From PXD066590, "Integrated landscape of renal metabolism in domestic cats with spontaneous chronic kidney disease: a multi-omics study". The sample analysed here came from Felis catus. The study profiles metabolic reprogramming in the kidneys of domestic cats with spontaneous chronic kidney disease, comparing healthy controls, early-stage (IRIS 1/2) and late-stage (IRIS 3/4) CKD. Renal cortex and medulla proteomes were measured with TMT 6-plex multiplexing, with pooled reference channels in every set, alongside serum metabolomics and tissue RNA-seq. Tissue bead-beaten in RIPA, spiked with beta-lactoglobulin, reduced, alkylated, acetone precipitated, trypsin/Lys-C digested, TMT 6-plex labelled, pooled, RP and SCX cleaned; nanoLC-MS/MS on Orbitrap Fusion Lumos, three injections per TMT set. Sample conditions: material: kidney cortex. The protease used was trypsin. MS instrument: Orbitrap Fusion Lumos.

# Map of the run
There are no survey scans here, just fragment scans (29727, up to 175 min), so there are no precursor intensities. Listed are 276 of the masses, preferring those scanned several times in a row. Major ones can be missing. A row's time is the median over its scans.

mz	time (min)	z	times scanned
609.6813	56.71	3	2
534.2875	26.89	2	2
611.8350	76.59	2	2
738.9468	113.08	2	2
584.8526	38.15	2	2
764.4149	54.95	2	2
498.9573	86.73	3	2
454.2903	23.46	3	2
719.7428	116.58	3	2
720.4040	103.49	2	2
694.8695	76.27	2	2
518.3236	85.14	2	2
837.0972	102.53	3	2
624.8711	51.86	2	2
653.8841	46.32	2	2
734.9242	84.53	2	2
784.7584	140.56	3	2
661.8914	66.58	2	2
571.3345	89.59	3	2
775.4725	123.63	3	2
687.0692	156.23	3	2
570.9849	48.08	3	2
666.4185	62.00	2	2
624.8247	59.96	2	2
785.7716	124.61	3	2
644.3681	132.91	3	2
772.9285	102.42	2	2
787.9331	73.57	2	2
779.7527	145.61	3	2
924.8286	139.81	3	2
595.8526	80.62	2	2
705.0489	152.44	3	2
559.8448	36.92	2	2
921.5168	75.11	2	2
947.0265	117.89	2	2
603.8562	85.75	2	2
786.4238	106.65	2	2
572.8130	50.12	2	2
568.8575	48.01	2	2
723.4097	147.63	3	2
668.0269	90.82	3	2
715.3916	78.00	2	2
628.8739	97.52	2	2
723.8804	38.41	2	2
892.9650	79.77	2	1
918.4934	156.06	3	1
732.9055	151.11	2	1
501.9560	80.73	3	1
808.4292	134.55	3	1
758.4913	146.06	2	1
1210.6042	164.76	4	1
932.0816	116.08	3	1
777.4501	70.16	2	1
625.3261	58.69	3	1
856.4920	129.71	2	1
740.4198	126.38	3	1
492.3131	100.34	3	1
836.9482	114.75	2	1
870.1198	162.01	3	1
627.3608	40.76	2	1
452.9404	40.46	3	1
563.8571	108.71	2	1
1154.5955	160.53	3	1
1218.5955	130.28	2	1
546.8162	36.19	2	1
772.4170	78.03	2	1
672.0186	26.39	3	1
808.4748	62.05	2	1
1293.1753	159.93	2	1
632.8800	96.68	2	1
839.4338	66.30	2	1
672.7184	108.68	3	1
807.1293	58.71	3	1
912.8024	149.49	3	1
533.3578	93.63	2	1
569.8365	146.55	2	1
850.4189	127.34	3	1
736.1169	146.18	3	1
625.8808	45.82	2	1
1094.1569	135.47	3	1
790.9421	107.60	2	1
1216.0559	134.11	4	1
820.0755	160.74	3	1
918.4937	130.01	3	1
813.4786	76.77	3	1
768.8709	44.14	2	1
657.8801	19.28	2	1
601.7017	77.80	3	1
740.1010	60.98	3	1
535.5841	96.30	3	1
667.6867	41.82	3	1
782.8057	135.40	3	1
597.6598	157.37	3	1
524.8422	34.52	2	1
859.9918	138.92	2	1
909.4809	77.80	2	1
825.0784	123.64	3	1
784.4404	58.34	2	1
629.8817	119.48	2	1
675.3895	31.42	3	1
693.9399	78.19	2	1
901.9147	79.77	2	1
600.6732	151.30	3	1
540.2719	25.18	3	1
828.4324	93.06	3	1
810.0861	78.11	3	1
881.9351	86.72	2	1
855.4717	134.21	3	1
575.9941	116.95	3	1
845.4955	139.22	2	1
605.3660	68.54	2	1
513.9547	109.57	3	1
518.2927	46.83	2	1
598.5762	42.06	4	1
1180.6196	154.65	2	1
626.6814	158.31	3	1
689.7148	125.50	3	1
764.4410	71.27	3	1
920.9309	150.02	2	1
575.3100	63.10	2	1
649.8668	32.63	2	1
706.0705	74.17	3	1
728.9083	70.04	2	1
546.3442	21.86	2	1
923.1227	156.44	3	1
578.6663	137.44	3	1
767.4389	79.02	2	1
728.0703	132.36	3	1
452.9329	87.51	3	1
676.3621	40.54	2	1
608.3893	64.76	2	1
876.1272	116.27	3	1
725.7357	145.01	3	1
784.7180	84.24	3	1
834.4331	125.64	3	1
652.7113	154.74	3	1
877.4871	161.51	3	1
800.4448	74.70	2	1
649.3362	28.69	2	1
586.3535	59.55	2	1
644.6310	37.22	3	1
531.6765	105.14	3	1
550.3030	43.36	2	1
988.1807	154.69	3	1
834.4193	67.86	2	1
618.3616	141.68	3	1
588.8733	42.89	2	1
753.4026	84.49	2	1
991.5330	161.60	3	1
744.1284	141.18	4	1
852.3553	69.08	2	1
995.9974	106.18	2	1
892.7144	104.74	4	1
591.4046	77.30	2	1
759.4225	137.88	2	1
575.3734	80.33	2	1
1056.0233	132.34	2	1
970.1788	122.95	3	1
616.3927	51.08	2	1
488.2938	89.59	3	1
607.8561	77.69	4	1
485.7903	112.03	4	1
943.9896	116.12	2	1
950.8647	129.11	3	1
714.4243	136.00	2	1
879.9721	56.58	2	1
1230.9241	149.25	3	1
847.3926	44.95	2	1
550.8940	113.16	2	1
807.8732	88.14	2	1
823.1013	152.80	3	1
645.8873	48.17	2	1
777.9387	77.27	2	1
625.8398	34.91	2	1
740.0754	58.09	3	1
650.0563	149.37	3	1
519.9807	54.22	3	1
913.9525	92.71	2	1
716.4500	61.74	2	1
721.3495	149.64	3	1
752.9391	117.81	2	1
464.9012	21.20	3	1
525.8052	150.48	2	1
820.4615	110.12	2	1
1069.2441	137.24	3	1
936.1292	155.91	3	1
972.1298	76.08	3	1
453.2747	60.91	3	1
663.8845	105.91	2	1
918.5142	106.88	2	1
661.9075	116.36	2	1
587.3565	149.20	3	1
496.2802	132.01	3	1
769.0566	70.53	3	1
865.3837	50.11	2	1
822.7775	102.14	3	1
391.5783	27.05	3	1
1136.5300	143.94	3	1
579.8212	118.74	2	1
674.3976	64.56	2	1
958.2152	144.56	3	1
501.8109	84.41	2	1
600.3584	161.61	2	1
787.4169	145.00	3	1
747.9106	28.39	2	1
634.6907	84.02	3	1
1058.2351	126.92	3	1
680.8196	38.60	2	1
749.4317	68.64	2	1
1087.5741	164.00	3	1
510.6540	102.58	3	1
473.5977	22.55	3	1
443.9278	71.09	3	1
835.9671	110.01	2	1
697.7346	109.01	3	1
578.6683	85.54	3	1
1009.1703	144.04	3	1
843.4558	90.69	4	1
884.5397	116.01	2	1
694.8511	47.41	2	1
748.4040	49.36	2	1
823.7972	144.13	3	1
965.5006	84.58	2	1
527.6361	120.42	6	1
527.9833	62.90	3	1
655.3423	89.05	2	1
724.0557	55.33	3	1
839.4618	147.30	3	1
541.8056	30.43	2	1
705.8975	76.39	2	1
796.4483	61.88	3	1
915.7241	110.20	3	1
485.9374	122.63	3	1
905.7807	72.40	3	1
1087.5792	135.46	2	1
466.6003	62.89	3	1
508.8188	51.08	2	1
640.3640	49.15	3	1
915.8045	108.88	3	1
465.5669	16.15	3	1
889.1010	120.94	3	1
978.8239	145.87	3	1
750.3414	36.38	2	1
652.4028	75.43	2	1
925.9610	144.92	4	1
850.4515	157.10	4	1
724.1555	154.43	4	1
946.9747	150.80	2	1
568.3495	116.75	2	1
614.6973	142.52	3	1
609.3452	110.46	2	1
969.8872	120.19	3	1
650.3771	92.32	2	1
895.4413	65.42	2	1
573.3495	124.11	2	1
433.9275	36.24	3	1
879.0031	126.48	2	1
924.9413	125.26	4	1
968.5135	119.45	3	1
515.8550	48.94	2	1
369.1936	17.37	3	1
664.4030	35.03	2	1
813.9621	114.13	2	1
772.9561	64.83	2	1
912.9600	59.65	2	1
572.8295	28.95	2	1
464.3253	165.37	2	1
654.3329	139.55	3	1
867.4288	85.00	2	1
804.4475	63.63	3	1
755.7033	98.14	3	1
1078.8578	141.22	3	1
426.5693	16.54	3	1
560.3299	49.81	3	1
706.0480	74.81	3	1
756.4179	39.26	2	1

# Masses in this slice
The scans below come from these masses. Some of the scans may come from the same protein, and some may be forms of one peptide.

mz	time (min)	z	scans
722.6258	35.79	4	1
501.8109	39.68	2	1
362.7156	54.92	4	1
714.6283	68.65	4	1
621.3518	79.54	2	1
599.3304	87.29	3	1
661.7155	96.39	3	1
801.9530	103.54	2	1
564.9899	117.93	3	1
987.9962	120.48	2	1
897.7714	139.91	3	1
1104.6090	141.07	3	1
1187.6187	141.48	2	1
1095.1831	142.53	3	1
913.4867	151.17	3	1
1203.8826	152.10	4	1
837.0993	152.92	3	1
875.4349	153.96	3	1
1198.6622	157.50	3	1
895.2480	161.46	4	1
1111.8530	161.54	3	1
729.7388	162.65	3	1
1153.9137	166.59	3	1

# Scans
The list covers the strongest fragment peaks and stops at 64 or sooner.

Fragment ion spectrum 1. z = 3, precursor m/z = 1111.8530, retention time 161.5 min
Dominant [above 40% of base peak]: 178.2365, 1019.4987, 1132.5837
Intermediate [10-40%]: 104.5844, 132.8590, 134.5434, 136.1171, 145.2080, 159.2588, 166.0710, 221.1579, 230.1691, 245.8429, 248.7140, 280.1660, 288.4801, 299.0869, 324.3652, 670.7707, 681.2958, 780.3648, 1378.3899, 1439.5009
Match: no peptide assigned

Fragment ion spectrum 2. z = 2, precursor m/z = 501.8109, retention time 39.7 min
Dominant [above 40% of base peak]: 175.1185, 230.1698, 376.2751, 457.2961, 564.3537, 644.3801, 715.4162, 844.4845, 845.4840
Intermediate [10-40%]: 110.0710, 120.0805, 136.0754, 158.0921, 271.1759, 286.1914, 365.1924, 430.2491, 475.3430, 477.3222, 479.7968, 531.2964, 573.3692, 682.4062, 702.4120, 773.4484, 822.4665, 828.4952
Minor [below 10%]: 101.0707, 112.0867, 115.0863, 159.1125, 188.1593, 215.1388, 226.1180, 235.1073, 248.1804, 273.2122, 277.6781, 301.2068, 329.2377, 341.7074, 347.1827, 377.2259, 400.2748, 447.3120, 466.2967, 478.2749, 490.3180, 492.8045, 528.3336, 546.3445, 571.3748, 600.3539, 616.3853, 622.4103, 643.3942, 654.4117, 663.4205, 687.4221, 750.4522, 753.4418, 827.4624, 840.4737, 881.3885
Match: [TMT6plex]-AETLALR
Conf.: secure, 99%
From: a variant or close relative of 5-phosphohydroxy-L-lysine phospho-lyase (PHYKPL, A0ABI7ZHG5)
Peak labels: R-17 immonium at 112.0867, y1-17 at 158.0921, y1 at 175.1185, tag ion at 230.1698, y2-17 at 271.1759, a1 at 273.2122, b1 at 301.2068, b2 at 430.2491, prec-18^2 at 492.8045, b3 at 531.2964, y5 at 573.3692, a4 at 616.3853, b4 at 644.3801, a5 at 687.4221, y6 at 702.4120, b5 at 715.4162, b6 at 828.4952

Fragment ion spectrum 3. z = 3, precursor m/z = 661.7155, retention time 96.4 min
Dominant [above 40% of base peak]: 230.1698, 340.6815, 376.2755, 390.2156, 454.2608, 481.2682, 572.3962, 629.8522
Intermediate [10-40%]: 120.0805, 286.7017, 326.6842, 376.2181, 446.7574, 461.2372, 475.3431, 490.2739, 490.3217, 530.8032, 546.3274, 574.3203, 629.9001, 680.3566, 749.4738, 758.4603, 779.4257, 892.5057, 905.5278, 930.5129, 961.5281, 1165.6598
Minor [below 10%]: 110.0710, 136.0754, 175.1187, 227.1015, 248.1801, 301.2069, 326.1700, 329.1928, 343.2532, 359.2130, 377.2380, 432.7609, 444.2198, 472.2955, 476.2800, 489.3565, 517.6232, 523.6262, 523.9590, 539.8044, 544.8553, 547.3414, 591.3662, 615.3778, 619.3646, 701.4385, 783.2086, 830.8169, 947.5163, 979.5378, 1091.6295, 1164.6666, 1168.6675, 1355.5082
Match: [TMT6plex]-SHPEVISVFGEPVK[TMT6plex]
Conf.: secure, 99%
From: Mitochondrial import inner membrane translocase subunit Tim21 (TIMM21, A0ABI7X629)
Peak labels: H immonium at 110.0710, F immonium at 120.0805, internal PE at 227.1015, tag ion at 230.1698, y3^2 at 286.7017, internal PEV at 326.1700, b4^2 at 340.6815, y1 at 376.2755, b5^2 at 390.2156, b6^2 at 446.7574, b2 at 454.2608, y2 at 475.3431, b7-18^2 at 481.2682, b7^2 at 490.2739, b8-18^2 at 530.8032, b8^2 at 539.8044, y3 at 572.3962, b4 at 680.3566, y4 at 701.4385, y5 at 758.4603, b5 at 779.4257, b6 at 892.5057, y6 at 905.5278, b7-18 at 961.5281, b7 at 979.5378, y8 at 1091.6295

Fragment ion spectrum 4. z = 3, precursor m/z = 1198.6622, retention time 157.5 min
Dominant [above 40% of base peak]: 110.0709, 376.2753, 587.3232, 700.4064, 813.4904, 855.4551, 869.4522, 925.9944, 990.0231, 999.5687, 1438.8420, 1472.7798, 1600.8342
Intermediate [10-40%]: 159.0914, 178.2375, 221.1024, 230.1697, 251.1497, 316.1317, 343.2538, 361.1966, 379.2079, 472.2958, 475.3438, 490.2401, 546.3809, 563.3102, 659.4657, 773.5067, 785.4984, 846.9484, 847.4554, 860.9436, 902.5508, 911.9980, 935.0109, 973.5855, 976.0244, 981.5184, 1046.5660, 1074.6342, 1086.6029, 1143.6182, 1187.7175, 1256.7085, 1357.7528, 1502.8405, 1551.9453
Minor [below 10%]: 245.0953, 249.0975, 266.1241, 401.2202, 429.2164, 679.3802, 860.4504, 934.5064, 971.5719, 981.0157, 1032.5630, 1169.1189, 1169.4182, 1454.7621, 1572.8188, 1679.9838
Match: [TMT6plex]-LEDILWSGLTDQHIQLPM[Oxidation]AITAENLAVK[TMT6plex]
Conf.: secure, 99%
From: Acetyl-CoA acyltransferase 2 (ACAA2, A0ABI7Y556)
Peak labels: H immonium at 110.0709, W immonium at 159.0914, tag ion at 230.1697, internal PM[Oxidation] at 245.0953, internal HI at 251.1497, internal QH at 266.1241, internal PM[Oxidation]A at 316.1317, b1 at 343.2538, y1 at 376.2753, internal QHI at 379.2079, internal LPM[Oxidation]A at 429.2164, b2 at 472.2958, y2 at 475.3438, y3 at 546.3809, b3 at 587.3232, y4 at 659.4657, b4 at 700.4064, y5 at 773.5067, a5 at 785.4984, b5 at 813.4904, b13-18^2 at 860.4504, b13-17^2 at 860.9436, b13^2 at 869.4522, y6 at 902.5508, b14^2 at 925.9944, a6 at 971.5719, y7 at 973.5855, b15-18^2 at 981.0157, b15-17^2 at 981.5184, b15^2 at 990.0231, b6 at 999.5687, b16^2 at 1046.5660, y8 at 1074.6342, b7 at 1086.6029, b8 at 1143.6182, y9 at 1187.7175, b9 at 1256.7085, b10 at 1357.7528, y12-64 at 1438.8420, b11-18 at 1454.7621, b11 at 1472.7798, y12 at 1502.8405, b12 at 1600.8342, y14-64 at 1679.9838

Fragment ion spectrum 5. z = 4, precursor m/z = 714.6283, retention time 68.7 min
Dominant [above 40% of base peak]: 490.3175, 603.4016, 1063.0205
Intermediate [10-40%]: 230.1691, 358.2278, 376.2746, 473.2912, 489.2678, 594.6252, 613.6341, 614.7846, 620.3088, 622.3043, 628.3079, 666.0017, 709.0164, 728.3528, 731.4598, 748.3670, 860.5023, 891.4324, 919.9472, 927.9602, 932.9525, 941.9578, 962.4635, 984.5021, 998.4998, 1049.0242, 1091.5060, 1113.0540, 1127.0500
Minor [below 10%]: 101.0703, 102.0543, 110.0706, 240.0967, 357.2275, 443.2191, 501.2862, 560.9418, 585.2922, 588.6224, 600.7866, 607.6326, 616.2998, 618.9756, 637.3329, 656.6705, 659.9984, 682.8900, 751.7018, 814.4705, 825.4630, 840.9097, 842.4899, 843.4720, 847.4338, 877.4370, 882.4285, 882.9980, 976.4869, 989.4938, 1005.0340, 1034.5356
Match: [TMT6plex]-QMMQVDEHARPQTTLEQLNK[TMT6plex]
Conf.: secure, 99%
From: Acetyl-CoA acyltransferase 2 (ACAA2, A0ABI7Y556)
Peak labels: Q immonium at 101.0703, E immonium at 102.0543, H immonium at 110.0706, tag ion at 230.1691, b1 at 358.2278, y1 at 376.2746, y2-17 at 473.2912, b2 at 489.2678, y2 at 490.3175, b12^3 at 560.9418, b13^3 at 594.6252, y3 at 603.4016, b8^2 at 614.7846, b3 at 620.3088, b14^3 at 628.3079, b15^3 at 666.0017, b16^3 at 709.0164, b10^2 at 728.3528, y4 at 731.4598, b4 at 748.3670, b17^3 at 751.7018, y12^2 at 814.4705, b12^2 at 840.9097, y5-18 at 842.4899, y5-17 at 843.4720, b5 at 847.4338, y5 at 860.5023, b13-18^2 at 882.4285, y13^2 at 882.9980, b13^2 at 891.4324, b14-18^2 at 932.9525, b14^2 at 941.9578, b6 at 962.4635, b15-18^2 at 989.4938, b15^2 at 998.4998, y15^2 at 1005.0340, b16^2 at 1063.0205, b7 at 1091.5060, b17^2 at 1127.0500

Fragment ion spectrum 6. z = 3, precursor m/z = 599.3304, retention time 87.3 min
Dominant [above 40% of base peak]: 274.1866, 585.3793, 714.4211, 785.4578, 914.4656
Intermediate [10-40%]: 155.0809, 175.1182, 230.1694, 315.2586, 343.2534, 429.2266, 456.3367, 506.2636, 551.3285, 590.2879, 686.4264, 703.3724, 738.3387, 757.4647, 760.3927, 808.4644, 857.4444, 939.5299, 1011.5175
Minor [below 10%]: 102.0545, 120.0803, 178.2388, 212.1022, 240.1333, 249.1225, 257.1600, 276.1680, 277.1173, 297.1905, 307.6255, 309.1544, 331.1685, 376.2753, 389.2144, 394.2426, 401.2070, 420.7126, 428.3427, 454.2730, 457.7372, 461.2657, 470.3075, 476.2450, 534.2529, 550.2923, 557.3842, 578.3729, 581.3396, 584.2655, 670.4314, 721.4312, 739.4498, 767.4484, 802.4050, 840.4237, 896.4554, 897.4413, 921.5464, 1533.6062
Match: [TMT6plex]-IIEEAPGPGINSDVR
Conf.: secure, 99%
From: Methylcrotonoyl-CoA carboxylase 1 (MCCC1, A0ABI7YYC7)
Peak labels: E immonium at 102.0545, internal PG at 155.0809, y1 at 175.1182, internal GPG at 212.1022, tag ion at 230.1694, y2-17 at 257.1600, y2 at 274.1866, internal PGPG at 309.1544, a1 at 315.2586, b1 at 343.2534, y3 at 389.2144, y8-17^2 at 420.7126, a2 at 428.3427, y8^2 at 429.2266, b2 at 456.3367, y9^2 at 457.7372, y4 at 476.2450, y10^2 at 506.2636, a3 at 557.3842, internal PGINSD at 584.2655, b3 at 585.3793, y5 at 590.2879, a4 at 686.4264, y6 at 703.3724, b4 at 714.4211, a5 at 757.4647, y7 at 760.3927, b5-18 at 767.4484, b5 at 785.4578, y8-17 at 840.4237, y8 at 857.4444, y9-18 at 896.4554, y9-17 at 897.4413, y9 at 914.4656, b7 at 939.5299, y10 at 1011.5175

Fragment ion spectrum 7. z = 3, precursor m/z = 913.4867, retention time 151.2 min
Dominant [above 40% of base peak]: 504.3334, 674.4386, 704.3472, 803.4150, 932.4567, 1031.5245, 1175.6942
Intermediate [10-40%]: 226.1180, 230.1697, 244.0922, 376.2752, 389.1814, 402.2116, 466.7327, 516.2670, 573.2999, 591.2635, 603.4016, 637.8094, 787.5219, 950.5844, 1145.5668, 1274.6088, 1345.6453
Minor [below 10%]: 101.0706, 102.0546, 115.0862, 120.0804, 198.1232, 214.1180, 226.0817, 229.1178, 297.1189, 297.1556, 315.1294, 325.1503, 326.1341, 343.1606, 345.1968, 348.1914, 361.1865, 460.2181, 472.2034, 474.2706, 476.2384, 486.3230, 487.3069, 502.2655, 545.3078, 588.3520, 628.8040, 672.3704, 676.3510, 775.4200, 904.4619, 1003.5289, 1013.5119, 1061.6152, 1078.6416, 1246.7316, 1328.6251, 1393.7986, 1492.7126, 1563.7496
Match: [TMT6plex]-DMDLVEVNEAFAPQYLAVQK[TMT6plex]
Conf.: secure, 99%
From: Acetyl-CoA acyltransferase 2 (ACAA2, A0ABI7Y556)
Peak labels: Q immonium at 101.0706, E immonium at 102.0546, F immonium at 120.0804, internal PQ-28 at 198.1232, internal VN at 214.1180, internal NE-18 at 226.0817, internal PQ at 226.1180, internal DL at 229.1178, tag ion at 230.1697, internal NE at 244.0922, internal NEA-18 at 297.1189, internal APQ at 297.1556, internal NEA at 315.1294, internal EVN-18 at 325.1503, internal EVN at 343.1606, b1 at 345.1968, internal YLA at 348.1914, y1 at 376.2752, internal PQY at 389.1814, internal APQY at 460.2181, internal EVNE at 472.2034, b2 at 476.2384, y2-18 at 486.3230, y2-17 at 487.3069, internal PQYL at 502.2655, y2 at 504.3334, internal PQYLA at 573.2999, y8^2 at 588.3520, b3 at 591.2635, y3 at 603.4016, internal PQYLAV at 672.3704, y4 at 674.4386, a4 at 676.3510, b4 at 704.3472, a5 at 775.4200, y5 at 787.5219, b5 at 803.4150, a6 at 904.4619, b6 at 932.4567, y6 at 950.5844, a7 at 1003.5289, b7-18 at 1013.5119, b7 at 1031.5245, y7-17 at 1061.6152, y7 at 1078.6416, b8 at 1145.5668, y8 at 1175.6942, y9 at 1246.7316, b9 at 1274.6088, b10-17 at 1328.6251, b10 at 1345.6453, y10 at 1393.7986, b11 at 1492.7126, b12 at 1563.7496

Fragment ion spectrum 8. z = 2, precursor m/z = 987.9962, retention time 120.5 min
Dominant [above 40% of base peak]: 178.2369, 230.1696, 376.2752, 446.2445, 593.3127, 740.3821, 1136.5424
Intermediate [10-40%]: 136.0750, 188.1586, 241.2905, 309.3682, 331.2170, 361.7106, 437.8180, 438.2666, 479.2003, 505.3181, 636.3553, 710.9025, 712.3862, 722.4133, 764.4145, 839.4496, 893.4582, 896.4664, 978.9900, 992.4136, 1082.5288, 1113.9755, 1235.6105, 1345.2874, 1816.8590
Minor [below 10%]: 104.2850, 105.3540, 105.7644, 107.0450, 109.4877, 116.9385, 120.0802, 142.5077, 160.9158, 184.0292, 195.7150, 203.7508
Match: [TMT6plex]-TDFFVGGEEGMAEK[TMT6plex]
Conf.: secure, 98%
From: Nuclear migration protein nudC (NUDC, A0ABI8A7A7)
Peak labels: F immonium at 120.0802, tag ion at 230.1696, b1 at 331.2170, y1 at 376.2752, b2 at 446.2445, y2 at 505.3181, b3 at 593.3127, a4 at 712.3862, b4 at 740.3821, y5 at 764.4145, b5 at 839.4496, y6 at 893.4582, b6 at 896.4664, prec-18^2 at 978.9900, b8 at 1082.5288, y9 at 1136.5424, y10 at 1235.6105

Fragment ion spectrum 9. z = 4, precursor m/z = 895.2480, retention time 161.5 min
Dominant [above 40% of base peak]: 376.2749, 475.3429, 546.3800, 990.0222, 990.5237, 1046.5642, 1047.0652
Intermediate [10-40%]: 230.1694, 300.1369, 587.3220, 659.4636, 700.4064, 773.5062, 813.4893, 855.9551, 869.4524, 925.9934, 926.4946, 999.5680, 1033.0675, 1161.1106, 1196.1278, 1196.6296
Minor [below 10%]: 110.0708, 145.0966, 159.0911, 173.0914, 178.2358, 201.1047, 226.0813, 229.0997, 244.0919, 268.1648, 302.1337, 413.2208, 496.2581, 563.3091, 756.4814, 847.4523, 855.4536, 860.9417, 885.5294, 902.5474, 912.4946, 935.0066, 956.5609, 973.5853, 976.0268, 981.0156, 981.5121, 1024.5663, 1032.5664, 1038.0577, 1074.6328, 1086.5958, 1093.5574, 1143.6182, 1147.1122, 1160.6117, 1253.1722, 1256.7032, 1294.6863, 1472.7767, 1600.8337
Compared with scan 4, the neutral mass is about 16.00 Da lighter. The peaks in common include that scan's y1, y2, y3, y4, y5, y6, y7 and y8.
Match: [TMT6plex]-LEDILWSGLTDQHIQLPMAITAENLAVK[TMT6plex]
Conf.: secure, 99%
From: Acetyl-CoA acyltransferase 2 (ACAA2, A0ABI7Y556)
Peak labels: H immonium at 110.0708, internal TA-28 at 145.0966, W immonium at 159.0911, internal TA at 173.0914, internal PM-28 at 201.1047, internal PM at 229.0997, tag ion at 230.1694, internal DQ at 244.0919, internal PMA at 300.1369, internal TAE at 302.1337, y1 at 376.2749, internal LPMA at 413.2208, y2 at 475.3429, y3 at 546.3800, b3 at 587.3220, y4 at 659.4636, b4 at 700.4064, y5-17 at 756.4814, y5 at 773.5062, b5 at 813.4893, b13-17^2 at 860.9417, b13^2 at 869.4524, y6-17 at 885.5294, y6 at 902.5474, b14^2 at 925.9934, b14^2 iso1 at 926.4946, y7-17 at 956.5609, y7 at 973.5853, b15-18^2 at 981.0156, b15-17^2 at 981.5121, b15^2 at 990.0222, b15^2 iso1 at 990.5237, b6 at 999.5680, b16-17^2 at 1038.0577, b16^2 at 1046.5642, b16^2 iso1 at 1047.0652, y8 at 1074.6328, b7 at 1086.5958, b8 at 1143.6182, b18^2 at 1160.6117, b18^2 iso1 at 1161.1106, b19^2 at 1196.1278, b19^2 iso1 at 1196.6296, b9 at 1256.7032, b21-17^2 at 1294.6863, b11 at 1472.7767, b12 at 1600.8337

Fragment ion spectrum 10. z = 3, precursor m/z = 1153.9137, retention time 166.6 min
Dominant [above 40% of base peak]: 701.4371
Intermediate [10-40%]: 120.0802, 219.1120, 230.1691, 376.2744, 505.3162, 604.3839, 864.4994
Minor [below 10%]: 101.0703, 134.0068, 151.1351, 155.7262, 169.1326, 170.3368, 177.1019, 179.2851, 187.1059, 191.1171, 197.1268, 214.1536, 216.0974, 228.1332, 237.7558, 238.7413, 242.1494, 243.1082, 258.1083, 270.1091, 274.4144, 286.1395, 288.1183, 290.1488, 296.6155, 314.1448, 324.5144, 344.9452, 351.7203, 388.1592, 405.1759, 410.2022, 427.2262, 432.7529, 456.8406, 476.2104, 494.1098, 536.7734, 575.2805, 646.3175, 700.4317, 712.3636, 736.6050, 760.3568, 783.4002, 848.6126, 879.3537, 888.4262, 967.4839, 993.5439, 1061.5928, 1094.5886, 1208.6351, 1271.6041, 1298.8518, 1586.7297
Match: AFAADVANQLATDAVQIFGGSGFNTEYPVEK[TMT6plex]
Conf.: secure, 98%
From: Medium-chain specific acyl-CoA dehydrogenase, mitochondrial (ALDH1A3, A0ABI7Y1A1)
Peak labels: Q immonium at 101.0703, F immonium at 120.0802, internal PV-28 at 169.1326, a2 at 191.1171, internal PV at 197.1268, internal QL-28 at 214.1536, internal NT at 216.0974, b2 at 219.1120, internal VQ at 228.1332, tag ion at 230.1691, internal QL at 242.1494, internal NQ at 243.1082, internal AAD at 258.1083, internal ATD-18 at 270.1091, internal ADV at 286.1395, internal ATD at 288.1183, b3 at 290.1488, internal ANQ at 314.1448, y1 at 376.2744, internal FAAD at 405.1759, internal ANQL at 427.2262, y5^2 at 432.7529, b5 at 476.2104, y2 at 505.3162, b6 at 575.2805, y3 at 604.3839, b7 at 646.3175, y4 at 701.4371, b8 at 760.3568, y5 at 864.4994, b9 at 888.4262, y6 at 993.5439, y7 at 1094.5886, y8 at 1208.6351

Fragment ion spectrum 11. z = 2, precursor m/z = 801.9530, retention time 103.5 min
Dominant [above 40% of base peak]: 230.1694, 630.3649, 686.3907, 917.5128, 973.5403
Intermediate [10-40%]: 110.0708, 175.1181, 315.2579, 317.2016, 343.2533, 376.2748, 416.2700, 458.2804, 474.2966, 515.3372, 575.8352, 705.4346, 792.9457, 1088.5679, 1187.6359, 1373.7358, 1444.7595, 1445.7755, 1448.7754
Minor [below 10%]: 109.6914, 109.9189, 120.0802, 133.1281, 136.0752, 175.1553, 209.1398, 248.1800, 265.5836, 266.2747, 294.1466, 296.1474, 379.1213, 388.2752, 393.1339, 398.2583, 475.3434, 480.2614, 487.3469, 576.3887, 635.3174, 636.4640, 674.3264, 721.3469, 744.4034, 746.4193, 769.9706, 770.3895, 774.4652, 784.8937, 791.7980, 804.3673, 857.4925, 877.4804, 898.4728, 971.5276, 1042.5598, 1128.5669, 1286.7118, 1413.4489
Match: [TMT6plex]-IDIDPDETVK[TMT6plex]
Conf.: secure, 99%
From: UV excision repair protein RAD23 (RAD23B, A0ABI7WU66)
Peak labels: tag ion at 230.1694, a1 at 315.2579, b1 at 343.2533, y1 at 376.2748, b2 at 458.2804, y2 at 475.3434, y3 at 576.3887, b4 at 686.3907, y4 at 705.4346, prec-18^2 at 792.9457, b6 at 898.4728, y6 at 917.5128, b8 at 1128.5669

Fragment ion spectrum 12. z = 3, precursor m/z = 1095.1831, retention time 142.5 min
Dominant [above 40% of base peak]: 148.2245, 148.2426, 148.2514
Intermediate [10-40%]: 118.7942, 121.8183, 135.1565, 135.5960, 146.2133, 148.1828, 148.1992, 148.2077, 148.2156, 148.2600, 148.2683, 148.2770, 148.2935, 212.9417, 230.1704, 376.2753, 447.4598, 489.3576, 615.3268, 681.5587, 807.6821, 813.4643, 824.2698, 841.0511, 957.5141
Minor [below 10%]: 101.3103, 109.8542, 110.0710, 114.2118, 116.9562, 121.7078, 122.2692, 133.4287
Match: [TMT6plex]-N[Deamidated]GVNVVSGPVFDSDYDGC[Carbamidomethyl]YDSSETLK[TMT6plex]
Conf.: uncertain, 50%
Alternative assignments: [TMT6plex]-NGVN[Deamidated]VVSGPVFDSDYDGC[Carbamidomethyl]YDSSETLK[TMT6plex] - outside chance, 10%
Localization is not certain.
From: SMB domain-containing protein (ENPP1, A0ABI7XJ54), if the peptide is right
Peak labels (first sequence): tag ion at 230.1704, y1 at 376.2753, y2 at 489.3576, b4 at 615.3268, b6 at 813.4643, b8 at 957.5141

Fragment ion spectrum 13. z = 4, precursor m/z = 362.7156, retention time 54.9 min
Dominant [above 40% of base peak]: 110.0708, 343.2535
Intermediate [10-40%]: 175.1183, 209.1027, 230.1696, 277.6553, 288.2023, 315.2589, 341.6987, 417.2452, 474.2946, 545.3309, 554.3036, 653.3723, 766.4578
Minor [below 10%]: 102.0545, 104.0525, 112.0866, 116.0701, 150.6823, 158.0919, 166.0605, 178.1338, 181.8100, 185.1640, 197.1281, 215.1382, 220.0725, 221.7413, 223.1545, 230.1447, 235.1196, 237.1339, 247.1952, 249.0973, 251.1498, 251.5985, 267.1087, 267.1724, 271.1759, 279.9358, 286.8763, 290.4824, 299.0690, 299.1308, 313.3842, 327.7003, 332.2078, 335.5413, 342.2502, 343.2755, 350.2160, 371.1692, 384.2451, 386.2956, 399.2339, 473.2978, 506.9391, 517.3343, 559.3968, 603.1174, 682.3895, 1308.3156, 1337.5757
Match: [TMT6plex]-IMAHLVHELR
Conf.: secure, 99%
From: Acetyl-CoA acyltransferase 2 (ACAA2, A0ABI7Y556)
Peak labels: E immonium at 102.0545, M immonium at 104.0525, H immonium at 110.0708, R-17 immonium at 112.0866, y1-17 at 158.0919, y1 at 175.1183, internal AH at 209.1027, internal HL-28 at 223.1545, tag ion at 230.1696, internal VH at 237.1339, internal HE-18 at 249.0973, internal HL at 251.1498, internal HE at 267.1087, y2-17 at 271.1759, y4^2 at 277.6553, y2 at 288.2023, a1 at 315.2589, b4^2 at 341.6987, b1 at 343.2535, internal HLV at 350.2160, y3-18 at 399.2339, y3 at 417.2452, b2 at 474.2946, a3 at 517.3343, b3 at 545.3309, y4 at 554.3036, y5 at 653.3723, b4 at 682.3895, y6 at 766.4578

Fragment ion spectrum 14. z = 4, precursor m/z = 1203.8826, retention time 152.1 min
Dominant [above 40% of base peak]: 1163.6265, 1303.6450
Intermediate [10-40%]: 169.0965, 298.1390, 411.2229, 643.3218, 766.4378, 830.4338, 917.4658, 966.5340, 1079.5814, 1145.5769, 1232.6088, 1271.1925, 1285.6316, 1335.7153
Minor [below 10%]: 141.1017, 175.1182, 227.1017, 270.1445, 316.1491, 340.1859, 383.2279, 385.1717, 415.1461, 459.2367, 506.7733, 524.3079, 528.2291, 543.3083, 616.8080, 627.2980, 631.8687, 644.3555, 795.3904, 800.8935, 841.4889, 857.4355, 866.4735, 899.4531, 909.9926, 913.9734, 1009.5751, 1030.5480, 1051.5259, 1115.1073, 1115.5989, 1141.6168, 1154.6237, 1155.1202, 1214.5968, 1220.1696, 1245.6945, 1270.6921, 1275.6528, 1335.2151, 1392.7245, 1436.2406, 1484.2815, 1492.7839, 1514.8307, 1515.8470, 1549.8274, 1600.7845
Match: none found

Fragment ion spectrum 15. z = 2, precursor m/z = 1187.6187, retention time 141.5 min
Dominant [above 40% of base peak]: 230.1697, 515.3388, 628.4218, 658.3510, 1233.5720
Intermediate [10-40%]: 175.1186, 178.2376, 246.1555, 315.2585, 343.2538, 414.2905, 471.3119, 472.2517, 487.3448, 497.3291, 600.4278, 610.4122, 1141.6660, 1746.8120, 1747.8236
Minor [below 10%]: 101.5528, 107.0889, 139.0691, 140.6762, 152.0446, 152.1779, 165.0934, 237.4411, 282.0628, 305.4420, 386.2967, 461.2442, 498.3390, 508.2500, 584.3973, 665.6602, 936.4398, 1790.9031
Match: [TMT6plex]-LATLPSTLDPAEYDVSPEAR
Conf.: secure, 99%
From: NADH dehydrogenase [ubiquinone] 1 beta subcomplex subunit 4 (NDUFB4, A0ABI7YHT9)
Peak labels: y1 at 175.1186, tag ion at 230.1697, y2 at 246.1555, a1 at 315.2585, b1 at 343.2538, a2 at 386.2967, b2 at 414.2905, y4 at 472.2517, a3 at 487.3448, b3-18 at 497.3291, b3 at 515.3388, a4 at 600.4278, b4-18 at 610.4122, b4 at 628.4218, y6 at 658.3510, y8 at 936.4398, b9 at 1141.6660, y11 at 1233.5720, y16 at 1746.8120, y16 iso1 at 1747.8236

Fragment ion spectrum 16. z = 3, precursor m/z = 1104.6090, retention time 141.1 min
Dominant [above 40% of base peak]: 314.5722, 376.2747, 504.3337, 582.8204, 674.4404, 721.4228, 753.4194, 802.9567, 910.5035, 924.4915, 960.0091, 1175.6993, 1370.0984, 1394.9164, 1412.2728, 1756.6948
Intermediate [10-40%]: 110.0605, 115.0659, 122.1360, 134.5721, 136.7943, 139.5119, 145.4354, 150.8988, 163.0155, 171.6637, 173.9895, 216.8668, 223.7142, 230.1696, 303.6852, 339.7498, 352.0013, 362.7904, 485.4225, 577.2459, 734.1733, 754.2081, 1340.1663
Relative to scan 7, the neutral mass is about 573.37 Da heavier. Shared peaks include scan 7's y1, y2, y4 and y8.
Match: [TMT6plex]-SLK[TMT6plex]DM[Oxidation]DLVEVNEAFAPQYLAVQK[TMT6plex]
Conf.: probable, 90%
From: Acetyl-CoA acyltransferase 2 (ACAA2, A0ABI7Y556)
Peak labels: tag ion at 230.1696, y1 at 376.2747, y2 at 504.3337, b6^2 at 582.8204, y4 at 674.4404, b9^2 at 753.4194, b10^2 at 802.9567, b12^2 at 924.4915, b13^2 at 960.0091, y8 at 1175.6993

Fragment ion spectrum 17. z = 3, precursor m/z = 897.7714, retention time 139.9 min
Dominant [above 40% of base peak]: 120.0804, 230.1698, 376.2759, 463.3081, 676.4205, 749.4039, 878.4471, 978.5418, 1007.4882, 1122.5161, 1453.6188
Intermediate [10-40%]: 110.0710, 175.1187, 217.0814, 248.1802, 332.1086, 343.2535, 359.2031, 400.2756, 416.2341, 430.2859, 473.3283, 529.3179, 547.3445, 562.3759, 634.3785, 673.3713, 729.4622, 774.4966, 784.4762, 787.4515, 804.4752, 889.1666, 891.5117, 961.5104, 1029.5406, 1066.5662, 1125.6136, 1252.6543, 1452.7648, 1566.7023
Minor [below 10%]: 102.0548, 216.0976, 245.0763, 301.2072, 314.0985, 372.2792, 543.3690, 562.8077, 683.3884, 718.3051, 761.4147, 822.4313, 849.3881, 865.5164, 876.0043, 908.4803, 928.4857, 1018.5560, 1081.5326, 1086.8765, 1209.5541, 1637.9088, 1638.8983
Match: [TMT6plex]-GLFSDEEDSEDLFSSQNVSK[TMT6plex]
Conf.: secure, 99%
From: FAM21/CAPZIP domain-containing protein (LOC101096765, A0ABI7WTT3)
Peak labels: E immonium at 102.0548, F immonium at 120.0804, internal SQ at 216.0976, internal SE at 217.0814, tag ion at 230.1698, internal DE at 245.0763, internal SDE-18 at 314.0985, internal SDE at 332.1086, a2 at 372.2792, y1 at 376.2759, b2 at 400.2756, y2 at 463.3081, b3 at 547.3445, y3 at 562.3759, b4 at 634.3785, y4 at 676.4205, b5 at 749.4039, y5-17 at 787.4515, y5 at 804.4752, b6 at 878.4471, y6 at 891.5117, y7-17 at 961.5104, y7 at 978.5418, b7 at 1007.4882, b8 at 1122.5161, y8 at 1125.6136, b9 at 1209.5541, b11 at 1453.6188, b12 at 1566.7023

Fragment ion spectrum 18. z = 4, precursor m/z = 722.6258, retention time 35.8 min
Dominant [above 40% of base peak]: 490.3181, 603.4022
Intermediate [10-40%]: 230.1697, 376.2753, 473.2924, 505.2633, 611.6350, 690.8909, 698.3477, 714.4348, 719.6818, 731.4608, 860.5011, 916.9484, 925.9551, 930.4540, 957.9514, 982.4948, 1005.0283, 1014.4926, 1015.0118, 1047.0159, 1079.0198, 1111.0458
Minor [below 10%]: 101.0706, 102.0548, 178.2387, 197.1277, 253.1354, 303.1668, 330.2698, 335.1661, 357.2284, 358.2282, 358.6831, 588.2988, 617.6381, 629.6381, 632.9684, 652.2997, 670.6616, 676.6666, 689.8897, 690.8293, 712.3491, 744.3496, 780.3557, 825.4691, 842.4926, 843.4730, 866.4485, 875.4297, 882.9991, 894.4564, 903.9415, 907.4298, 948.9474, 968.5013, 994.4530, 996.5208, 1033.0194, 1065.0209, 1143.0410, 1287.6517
Against scan 5, the neutral mass is about 31.99 Da heavier. Shared peaks include that scan's b1, y1, y2, y3, y4, y5, y13^2 and y15^2. Moved by the same mass, divided by the ion's charge: scan 5's b3 to 652.2997, b4 to 780.3557, b6 to 994.4530, b10^2 to 744.3496, b13^2 to 907.4298.
Match: [TMT6plex]-QM[Oxidation]M[Oxidation]QVDEHARPQTTLEQLNK[TMT6plex]
Conf.: secure, 99%
From: Acetyl-CoA acyltransferase 2 (ACAA2, A0ABI7Y556)
Peak labels: Q immonium at 101.0706, E immonium at 102.0548, tag ion at 230.1697, b1 at 358.2282, y1 at 376.2753, y2-17 at 473.2924, y2 at 490.3181, b2 at 505.2633, b3-64 at 588.2988, y3 at 603.4022, b3 at 652.2997, b15^3 at 676.6666, y4-17 at 714.4348, b16^3 at 719.6818, y4 at 731.4608, b10^2 at 744.3496, b4 at 780.3557, y5-18 at 842.4926, y5-17 at 843.4730, y5 at 860.5011, y13^2 at 882.9991, b13^2 at 907.4298, b6-64 at 930.4540, b14-18^2 at 948.9474, b14^2 at 957.9514, b6 at 994.4530, y15-17^2 at 996.5208, y15^2 at 1005.0283, b15^2 at 1014.4926, b16^2 at 1079.0198, b17^2 at 1143.0410

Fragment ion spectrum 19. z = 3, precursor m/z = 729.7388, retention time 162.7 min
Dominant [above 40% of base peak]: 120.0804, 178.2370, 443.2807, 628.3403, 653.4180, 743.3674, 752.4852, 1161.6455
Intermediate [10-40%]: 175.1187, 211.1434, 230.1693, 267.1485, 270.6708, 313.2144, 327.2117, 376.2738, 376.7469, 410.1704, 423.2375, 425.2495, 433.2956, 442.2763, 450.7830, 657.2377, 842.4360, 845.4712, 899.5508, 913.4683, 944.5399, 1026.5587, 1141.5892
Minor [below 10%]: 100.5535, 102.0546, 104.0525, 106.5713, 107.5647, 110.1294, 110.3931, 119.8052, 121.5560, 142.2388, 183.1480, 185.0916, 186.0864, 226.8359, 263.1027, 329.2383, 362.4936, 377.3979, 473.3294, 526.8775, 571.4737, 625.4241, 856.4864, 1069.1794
Match: [TMT6plex]-VNPIVFFDIAVDGEPLGR
Conf.: secure, 99%
From: Peptidyl-prolyl cis-trans isomerase A (PPIA, Q8HXS3)
Peak labels: E immonium at 102.0546, F immonium at 120.0804, y1 at 175.1187, internal PI-28 at 183.1480, internal PI at 211.1434, tag ion at 230.1693, internal FD at 263.1027, y3-18 at 327.2117, b1 at 329.2383, internal FFD at 410.1704, y4-17 at 425.2495, y4 at 442.2763, b2 at 443.2807, a4 at 625.4241, y6 at 628.3403, b4 at 653.4180, y7 at 743.3674, b5 at 752.4852, y8 at 842.4360, b6 at 899.5508, y9 at 913.4683, y10 at 1026.5587, y11 at 1141.5892, b8 at 1161.6455

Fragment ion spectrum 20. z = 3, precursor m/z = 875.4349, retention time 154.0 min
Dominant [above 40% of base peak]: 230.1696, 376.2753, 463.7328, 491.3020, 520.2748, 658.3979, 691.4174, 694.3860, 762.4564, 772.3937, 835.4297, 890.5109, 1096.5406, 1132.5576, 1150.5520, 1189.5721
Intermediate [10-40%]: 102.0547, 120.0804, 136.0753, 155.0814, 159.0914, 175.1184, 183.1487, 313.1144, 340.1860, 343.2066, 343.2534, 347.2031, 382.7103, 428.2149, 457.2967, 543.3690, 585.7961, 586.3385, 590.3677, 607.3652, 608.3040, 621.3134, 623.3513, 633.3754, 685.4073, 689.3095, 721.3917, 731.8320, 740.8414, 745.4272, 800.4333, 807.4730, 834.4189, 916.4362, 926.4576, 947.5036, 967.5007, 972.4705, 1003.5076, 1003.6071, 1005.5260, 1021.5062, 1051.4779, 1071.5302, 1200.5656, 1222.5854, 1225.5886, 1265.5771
Match: [TMT6plex]-LSLDSEEEGPLEEC[Carbamidomethyl]LAYLTAR
Conf.: secure, 99%
From: FAD synthase (FLAD1, A0ABI7YX31)
Peak labels: E immonium at 102.0547, Y immonium at 136.0753, y1 at 175.1184, tag ion at 230.1696, internal PLE at 340.1860, b1 at 343.2534, y3 at 347.2031, b3 at 543.3690, y5 at 623.3513, b4 at 658.3979, y6 at 694.3860, b5 at 745.4272, y7 at 807.4730, y8 at 967.5007, b7 at 1003.5076, y9 at 1096.5406, b8 at 1132.5576, b9 at 1189.5721, y10 at 1225.5886
Likely also present: [TMT6plex]-FC[Carbamidomethyl]ALNWEDQSVAVLATVDK[TMT6plex] [z=3] - y1 at 376.2753, y2 at 491.3020, y3 at 590.3677, b3 at 608.3040, y4 at 691.4174, b4 at 721.3917, y5 at 762.4564, b5 at 835.4297, b6 at 1021.5062, b7 at 1150.5520, b8 at 1265.5771

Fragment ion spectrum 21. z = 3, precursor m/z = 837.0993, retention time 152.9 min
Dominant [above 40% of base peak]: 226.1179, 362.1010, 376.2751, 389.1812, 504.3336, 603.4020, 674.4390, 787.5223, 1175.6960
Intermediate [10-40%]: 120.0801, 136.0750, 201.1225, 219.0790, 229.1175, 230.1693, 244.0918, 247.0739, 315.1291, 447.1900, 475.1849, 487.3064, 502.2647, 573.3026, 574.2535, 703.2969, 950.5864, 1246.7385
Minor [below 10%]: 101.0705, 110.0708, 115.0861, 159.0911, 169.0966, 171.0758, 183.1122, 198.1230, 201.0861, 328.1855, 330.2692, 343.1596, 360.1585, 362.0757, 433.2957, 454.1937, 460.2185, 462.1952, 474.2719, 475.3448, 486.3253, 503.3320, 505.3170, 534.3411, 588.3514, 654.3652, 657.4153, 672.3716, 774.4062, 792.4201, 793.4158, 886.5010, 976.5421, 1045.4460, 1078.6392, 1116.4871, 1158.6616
Relative to scan 7, this peptide measures about 229.16 Da lighter. Shared peaks include that scan's y3, y4, y5, y6, y7, y8, y8^2 and y9. Moved by the same mass: scan 7's b2 to 247.0739, b3 to 362.1010, b4 to 475.1849, b5 to 574.2535, b6 to 703.2969.
Match: DMDLVEVNEAFAPQYLAVQK[TMT6plex]
Conf.: secure, 99%
From: Acetyl-CoA acyltransferase 2 (ACAA2, A0ABI7Y556)
Peak labels: Q immonium at 101.0705, F immonium at 120.0801, Y immonium at 136.0750, internal AP at 169.0966, internal PQ-28 at 198.1230, internal EA at 201.0861, internal DL-28 at 201.1225, a2 at 219.0790, internal PQ at 226.1179, internal DL at 229.1175, tag ion at 230.1693, internal NE at 244.0918, b2 at 247.0739, internal NEA at 315.1291, internal DLV at 328.1855, internal EVN at 343.1596, internal MDL at 360.1585, b3 at 362.1010, y1 at 376.2751, internal PQY at 389.1812, a4 at 447.1900, internal APQY at 460.2185, internal NEAF at 462.1952, b4 at 475.1849, y2-18 at 486.3253, y2-17 at 487.3064, internal PQYL at 502.2647, y2 at 504.3336, internal PQYLA at 573.3026, b5 at 574.2535, y8^2 at 588.3514, y3 at 603.4020, y4-17 at 657.4153, internal PQYLAV at 672.3716, y4 at 674.4390, b6 at 703.2969, y5 at 787.5223, y6 at 950.5864, b9 at 1045.4460, y7 at 1078.6392, b10 at 1116.4871, y8-17 at 1158.6616, y8 at 1175.6960, y9 at 1246.7385

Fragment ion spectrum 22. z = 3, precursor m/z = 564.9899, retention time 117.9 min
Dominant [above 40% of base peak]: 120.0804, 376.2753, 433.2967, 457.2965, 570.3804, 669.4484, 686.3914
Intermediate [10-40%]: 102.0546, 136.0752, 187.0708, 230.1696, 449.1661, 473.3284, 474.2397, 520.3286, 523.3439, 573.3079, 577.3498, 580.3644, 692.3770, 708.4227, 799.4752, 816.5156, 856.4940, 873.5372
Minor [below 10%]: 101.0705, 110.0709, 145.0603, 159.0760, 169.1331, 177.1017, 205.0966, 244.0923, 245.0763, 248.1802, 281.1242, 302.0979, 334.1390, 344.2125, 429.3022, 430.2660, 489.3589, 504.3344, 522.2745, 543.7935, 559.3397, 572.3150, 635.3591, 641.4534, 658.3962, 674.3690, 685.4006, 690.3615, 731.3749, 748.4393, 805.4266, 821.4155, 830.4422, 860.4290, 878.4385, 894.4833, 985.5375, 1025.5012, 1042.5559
Match: [TMT6plex]-EN[Deamidated]VLIGEGAGFK[TMT6plex]
Conf.: secure, 98%
From: Medium-chain specific acyl-CoA dehydrogenase, mitochondrial (ALDH1A3, A0ABI7Y1A1)
Peak labels: E immonium at 102.0546, F immonium at 120.0804, tag ion at 230.1696, internal GEG at 244.0923, y1 at 376.2753, b2 at 474.2397, y2 at 523.3439, b3 at 573.3079, y3 at 580.3644, a4 at 658.3962, b4 at 686.3914, y5 at 708.4227, b5 at 799.4752, b6 at 856.4940, y7 at 894.4833, b7 at 985.5375, b8 at 1042.5559

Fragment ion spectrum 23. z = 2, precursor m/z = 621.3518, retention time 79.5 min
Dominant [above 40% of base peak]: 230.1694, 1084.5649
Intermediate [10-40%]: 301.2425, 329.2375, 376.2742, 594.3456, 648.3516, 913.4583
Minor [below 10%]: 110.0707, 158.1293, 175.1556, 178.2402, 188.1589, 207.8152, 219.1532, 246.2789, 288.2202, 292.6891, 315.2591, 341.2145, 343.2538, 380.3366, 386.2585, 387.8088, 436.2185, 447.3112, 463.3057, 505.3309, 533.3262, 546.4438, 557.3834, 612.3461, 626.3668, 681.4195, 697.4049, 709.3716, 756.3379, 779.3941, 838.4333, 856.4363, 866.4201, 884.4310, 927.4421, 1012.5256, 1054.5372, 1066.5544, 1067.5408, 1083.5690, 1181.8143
Match: [TMT6plex]-VATM[Oxidation]MSK[TMT6plex]
Conf.: outside chance, 35%
From: F-box protein 30 (FBXO30, A0ABI7X3H5), if the peptide is right
Peak labels: tag ion at 230.1694, a1 at 301.2425, b1 at 329.2375, y1 at 376.2742, y2 at 463.3057, y3 at 594.3456, prec-18^2 at 612.3461, b4 at 648.3516, b5 at 779.3941, a6 at 838.4333, b6 at 866.4201, y6 at 913.4583

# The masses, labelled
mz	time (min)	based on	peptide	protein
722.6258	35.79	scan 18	[TMT6plex]-QM[Oxidation]M[Oxidation]QVDEHARPQTTLEQLNK[TMT6plex]	ACAA2
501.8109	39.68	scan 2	[TMT6plex]-AETLALR	a variant or close relative of PHYKPL
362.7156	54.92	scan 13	[TMT6plex]-IMAHLVHELR	ACAA2
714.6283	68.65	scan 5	[TMT6plex]-QMMQVDEHARPQTTLEQLNK[TMT6plex]	ACAA2
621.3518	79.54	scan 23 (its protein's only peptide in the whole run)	[TMT6plex]-VATM[Oxidation]MSK[TMT6plex] (only a guess)	FBXO30, if the peptide is right (rests on one peptide)
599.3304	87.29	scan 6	[TMT6plex]-IIEEAPGPGINSDVR	MCCC1
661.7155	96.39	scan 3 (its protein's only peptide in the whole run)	[TMT6plex]-SHPEVISVFGEPVK[TMT6plex]	TIMM21 (rests on one peptide)
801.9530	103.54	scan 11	[TMT6plex]-IDIDPDETVK[TMT6plex]	RAD23B
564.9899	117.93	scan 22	[TMT6plex]-EN[Deamidated]VLIGEGAGFK[TMT6plex]	ALDH1A3
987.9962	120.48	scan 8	[TMT6plex]-TDFFVGGEEGMAEK[TMT6plex]	NUDC
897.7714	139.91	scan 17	[TMT6plex]-GLFSDEEDSEDLFSSQNVSK[TMT6plex]	FAM21/CAPZIP domain-containing protein (A0ABI7WTT3)
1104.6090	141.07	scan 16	[TMT6plex]-SLK[TMT6plex]DM[Oxidation]DLVEVNEAFAPQYLAVQK[TMT6plex]	ACAA2
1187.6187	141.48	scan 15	[TMT6plex]-LATLPSTLDPAEYDVSPEAR	NDUFB4
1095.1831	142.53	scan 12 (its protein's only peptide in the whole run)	[TMT6plex]-N[Deamidated]GVNVVSGPVFDSDYDGC[Carbamidomethyl]YDSSETLK[TMT6plex] (only a guess)	ENPP1, if the peptide is right (rests on one peptide)
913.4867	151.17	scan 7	[TMT6plex]-DMDLVEVNEAFAPQYLAVQK[TMT6plex]	ACAA2
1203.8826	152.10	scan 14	unlabelled	-
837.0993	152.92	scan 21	DMDLVEVNEAFAPQYLAVQK[TMT6plex]	ACAA2
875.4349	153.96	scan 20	[TMT6plex]-LSLDSEEEGPLEEC[Carbamidomethyl]LAYLTAR	FLAD1
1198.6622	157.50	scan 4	[TMT6plex]-LEDILWSGLTDQHIQLPM[Oxidation]AITAENLAVK[TMT6plex]	ACAA2
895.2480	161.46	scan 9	[TMT6plex]-LEDILWSGLTDQHIQLPMAITAENLAVK[TMT6plex]	ACAA2
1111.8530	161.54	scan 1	unlabelled	-
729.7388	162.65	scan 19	[TMT6plex]-VNPIVFFDIAVDGEPLGR	PPIA
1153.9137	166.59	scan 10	AFAADVANQLATDAVQIFGGSGFNTEYPVEK[TMT6plex]	ALDH1A3

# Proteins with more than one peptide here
- Scans 4, 5, 7, 9, 13, 16, 18 and 21: 5 peptides of Acetyl-CoA acyltransferase 2 (ACAA2, A0ABI7Y556). These scans cover residues 144-171, 215-234, 310-332 and 361-370 of its 397 residues.
- Scans 10 and 22: 2 peptides of Medium-chain specific acyl-CoA dehydrogenase, mitochondrial (ALDH1A3, A0ABI7Y1A1). These scans cover residues 320-331 and 419-449 of its 481 residues.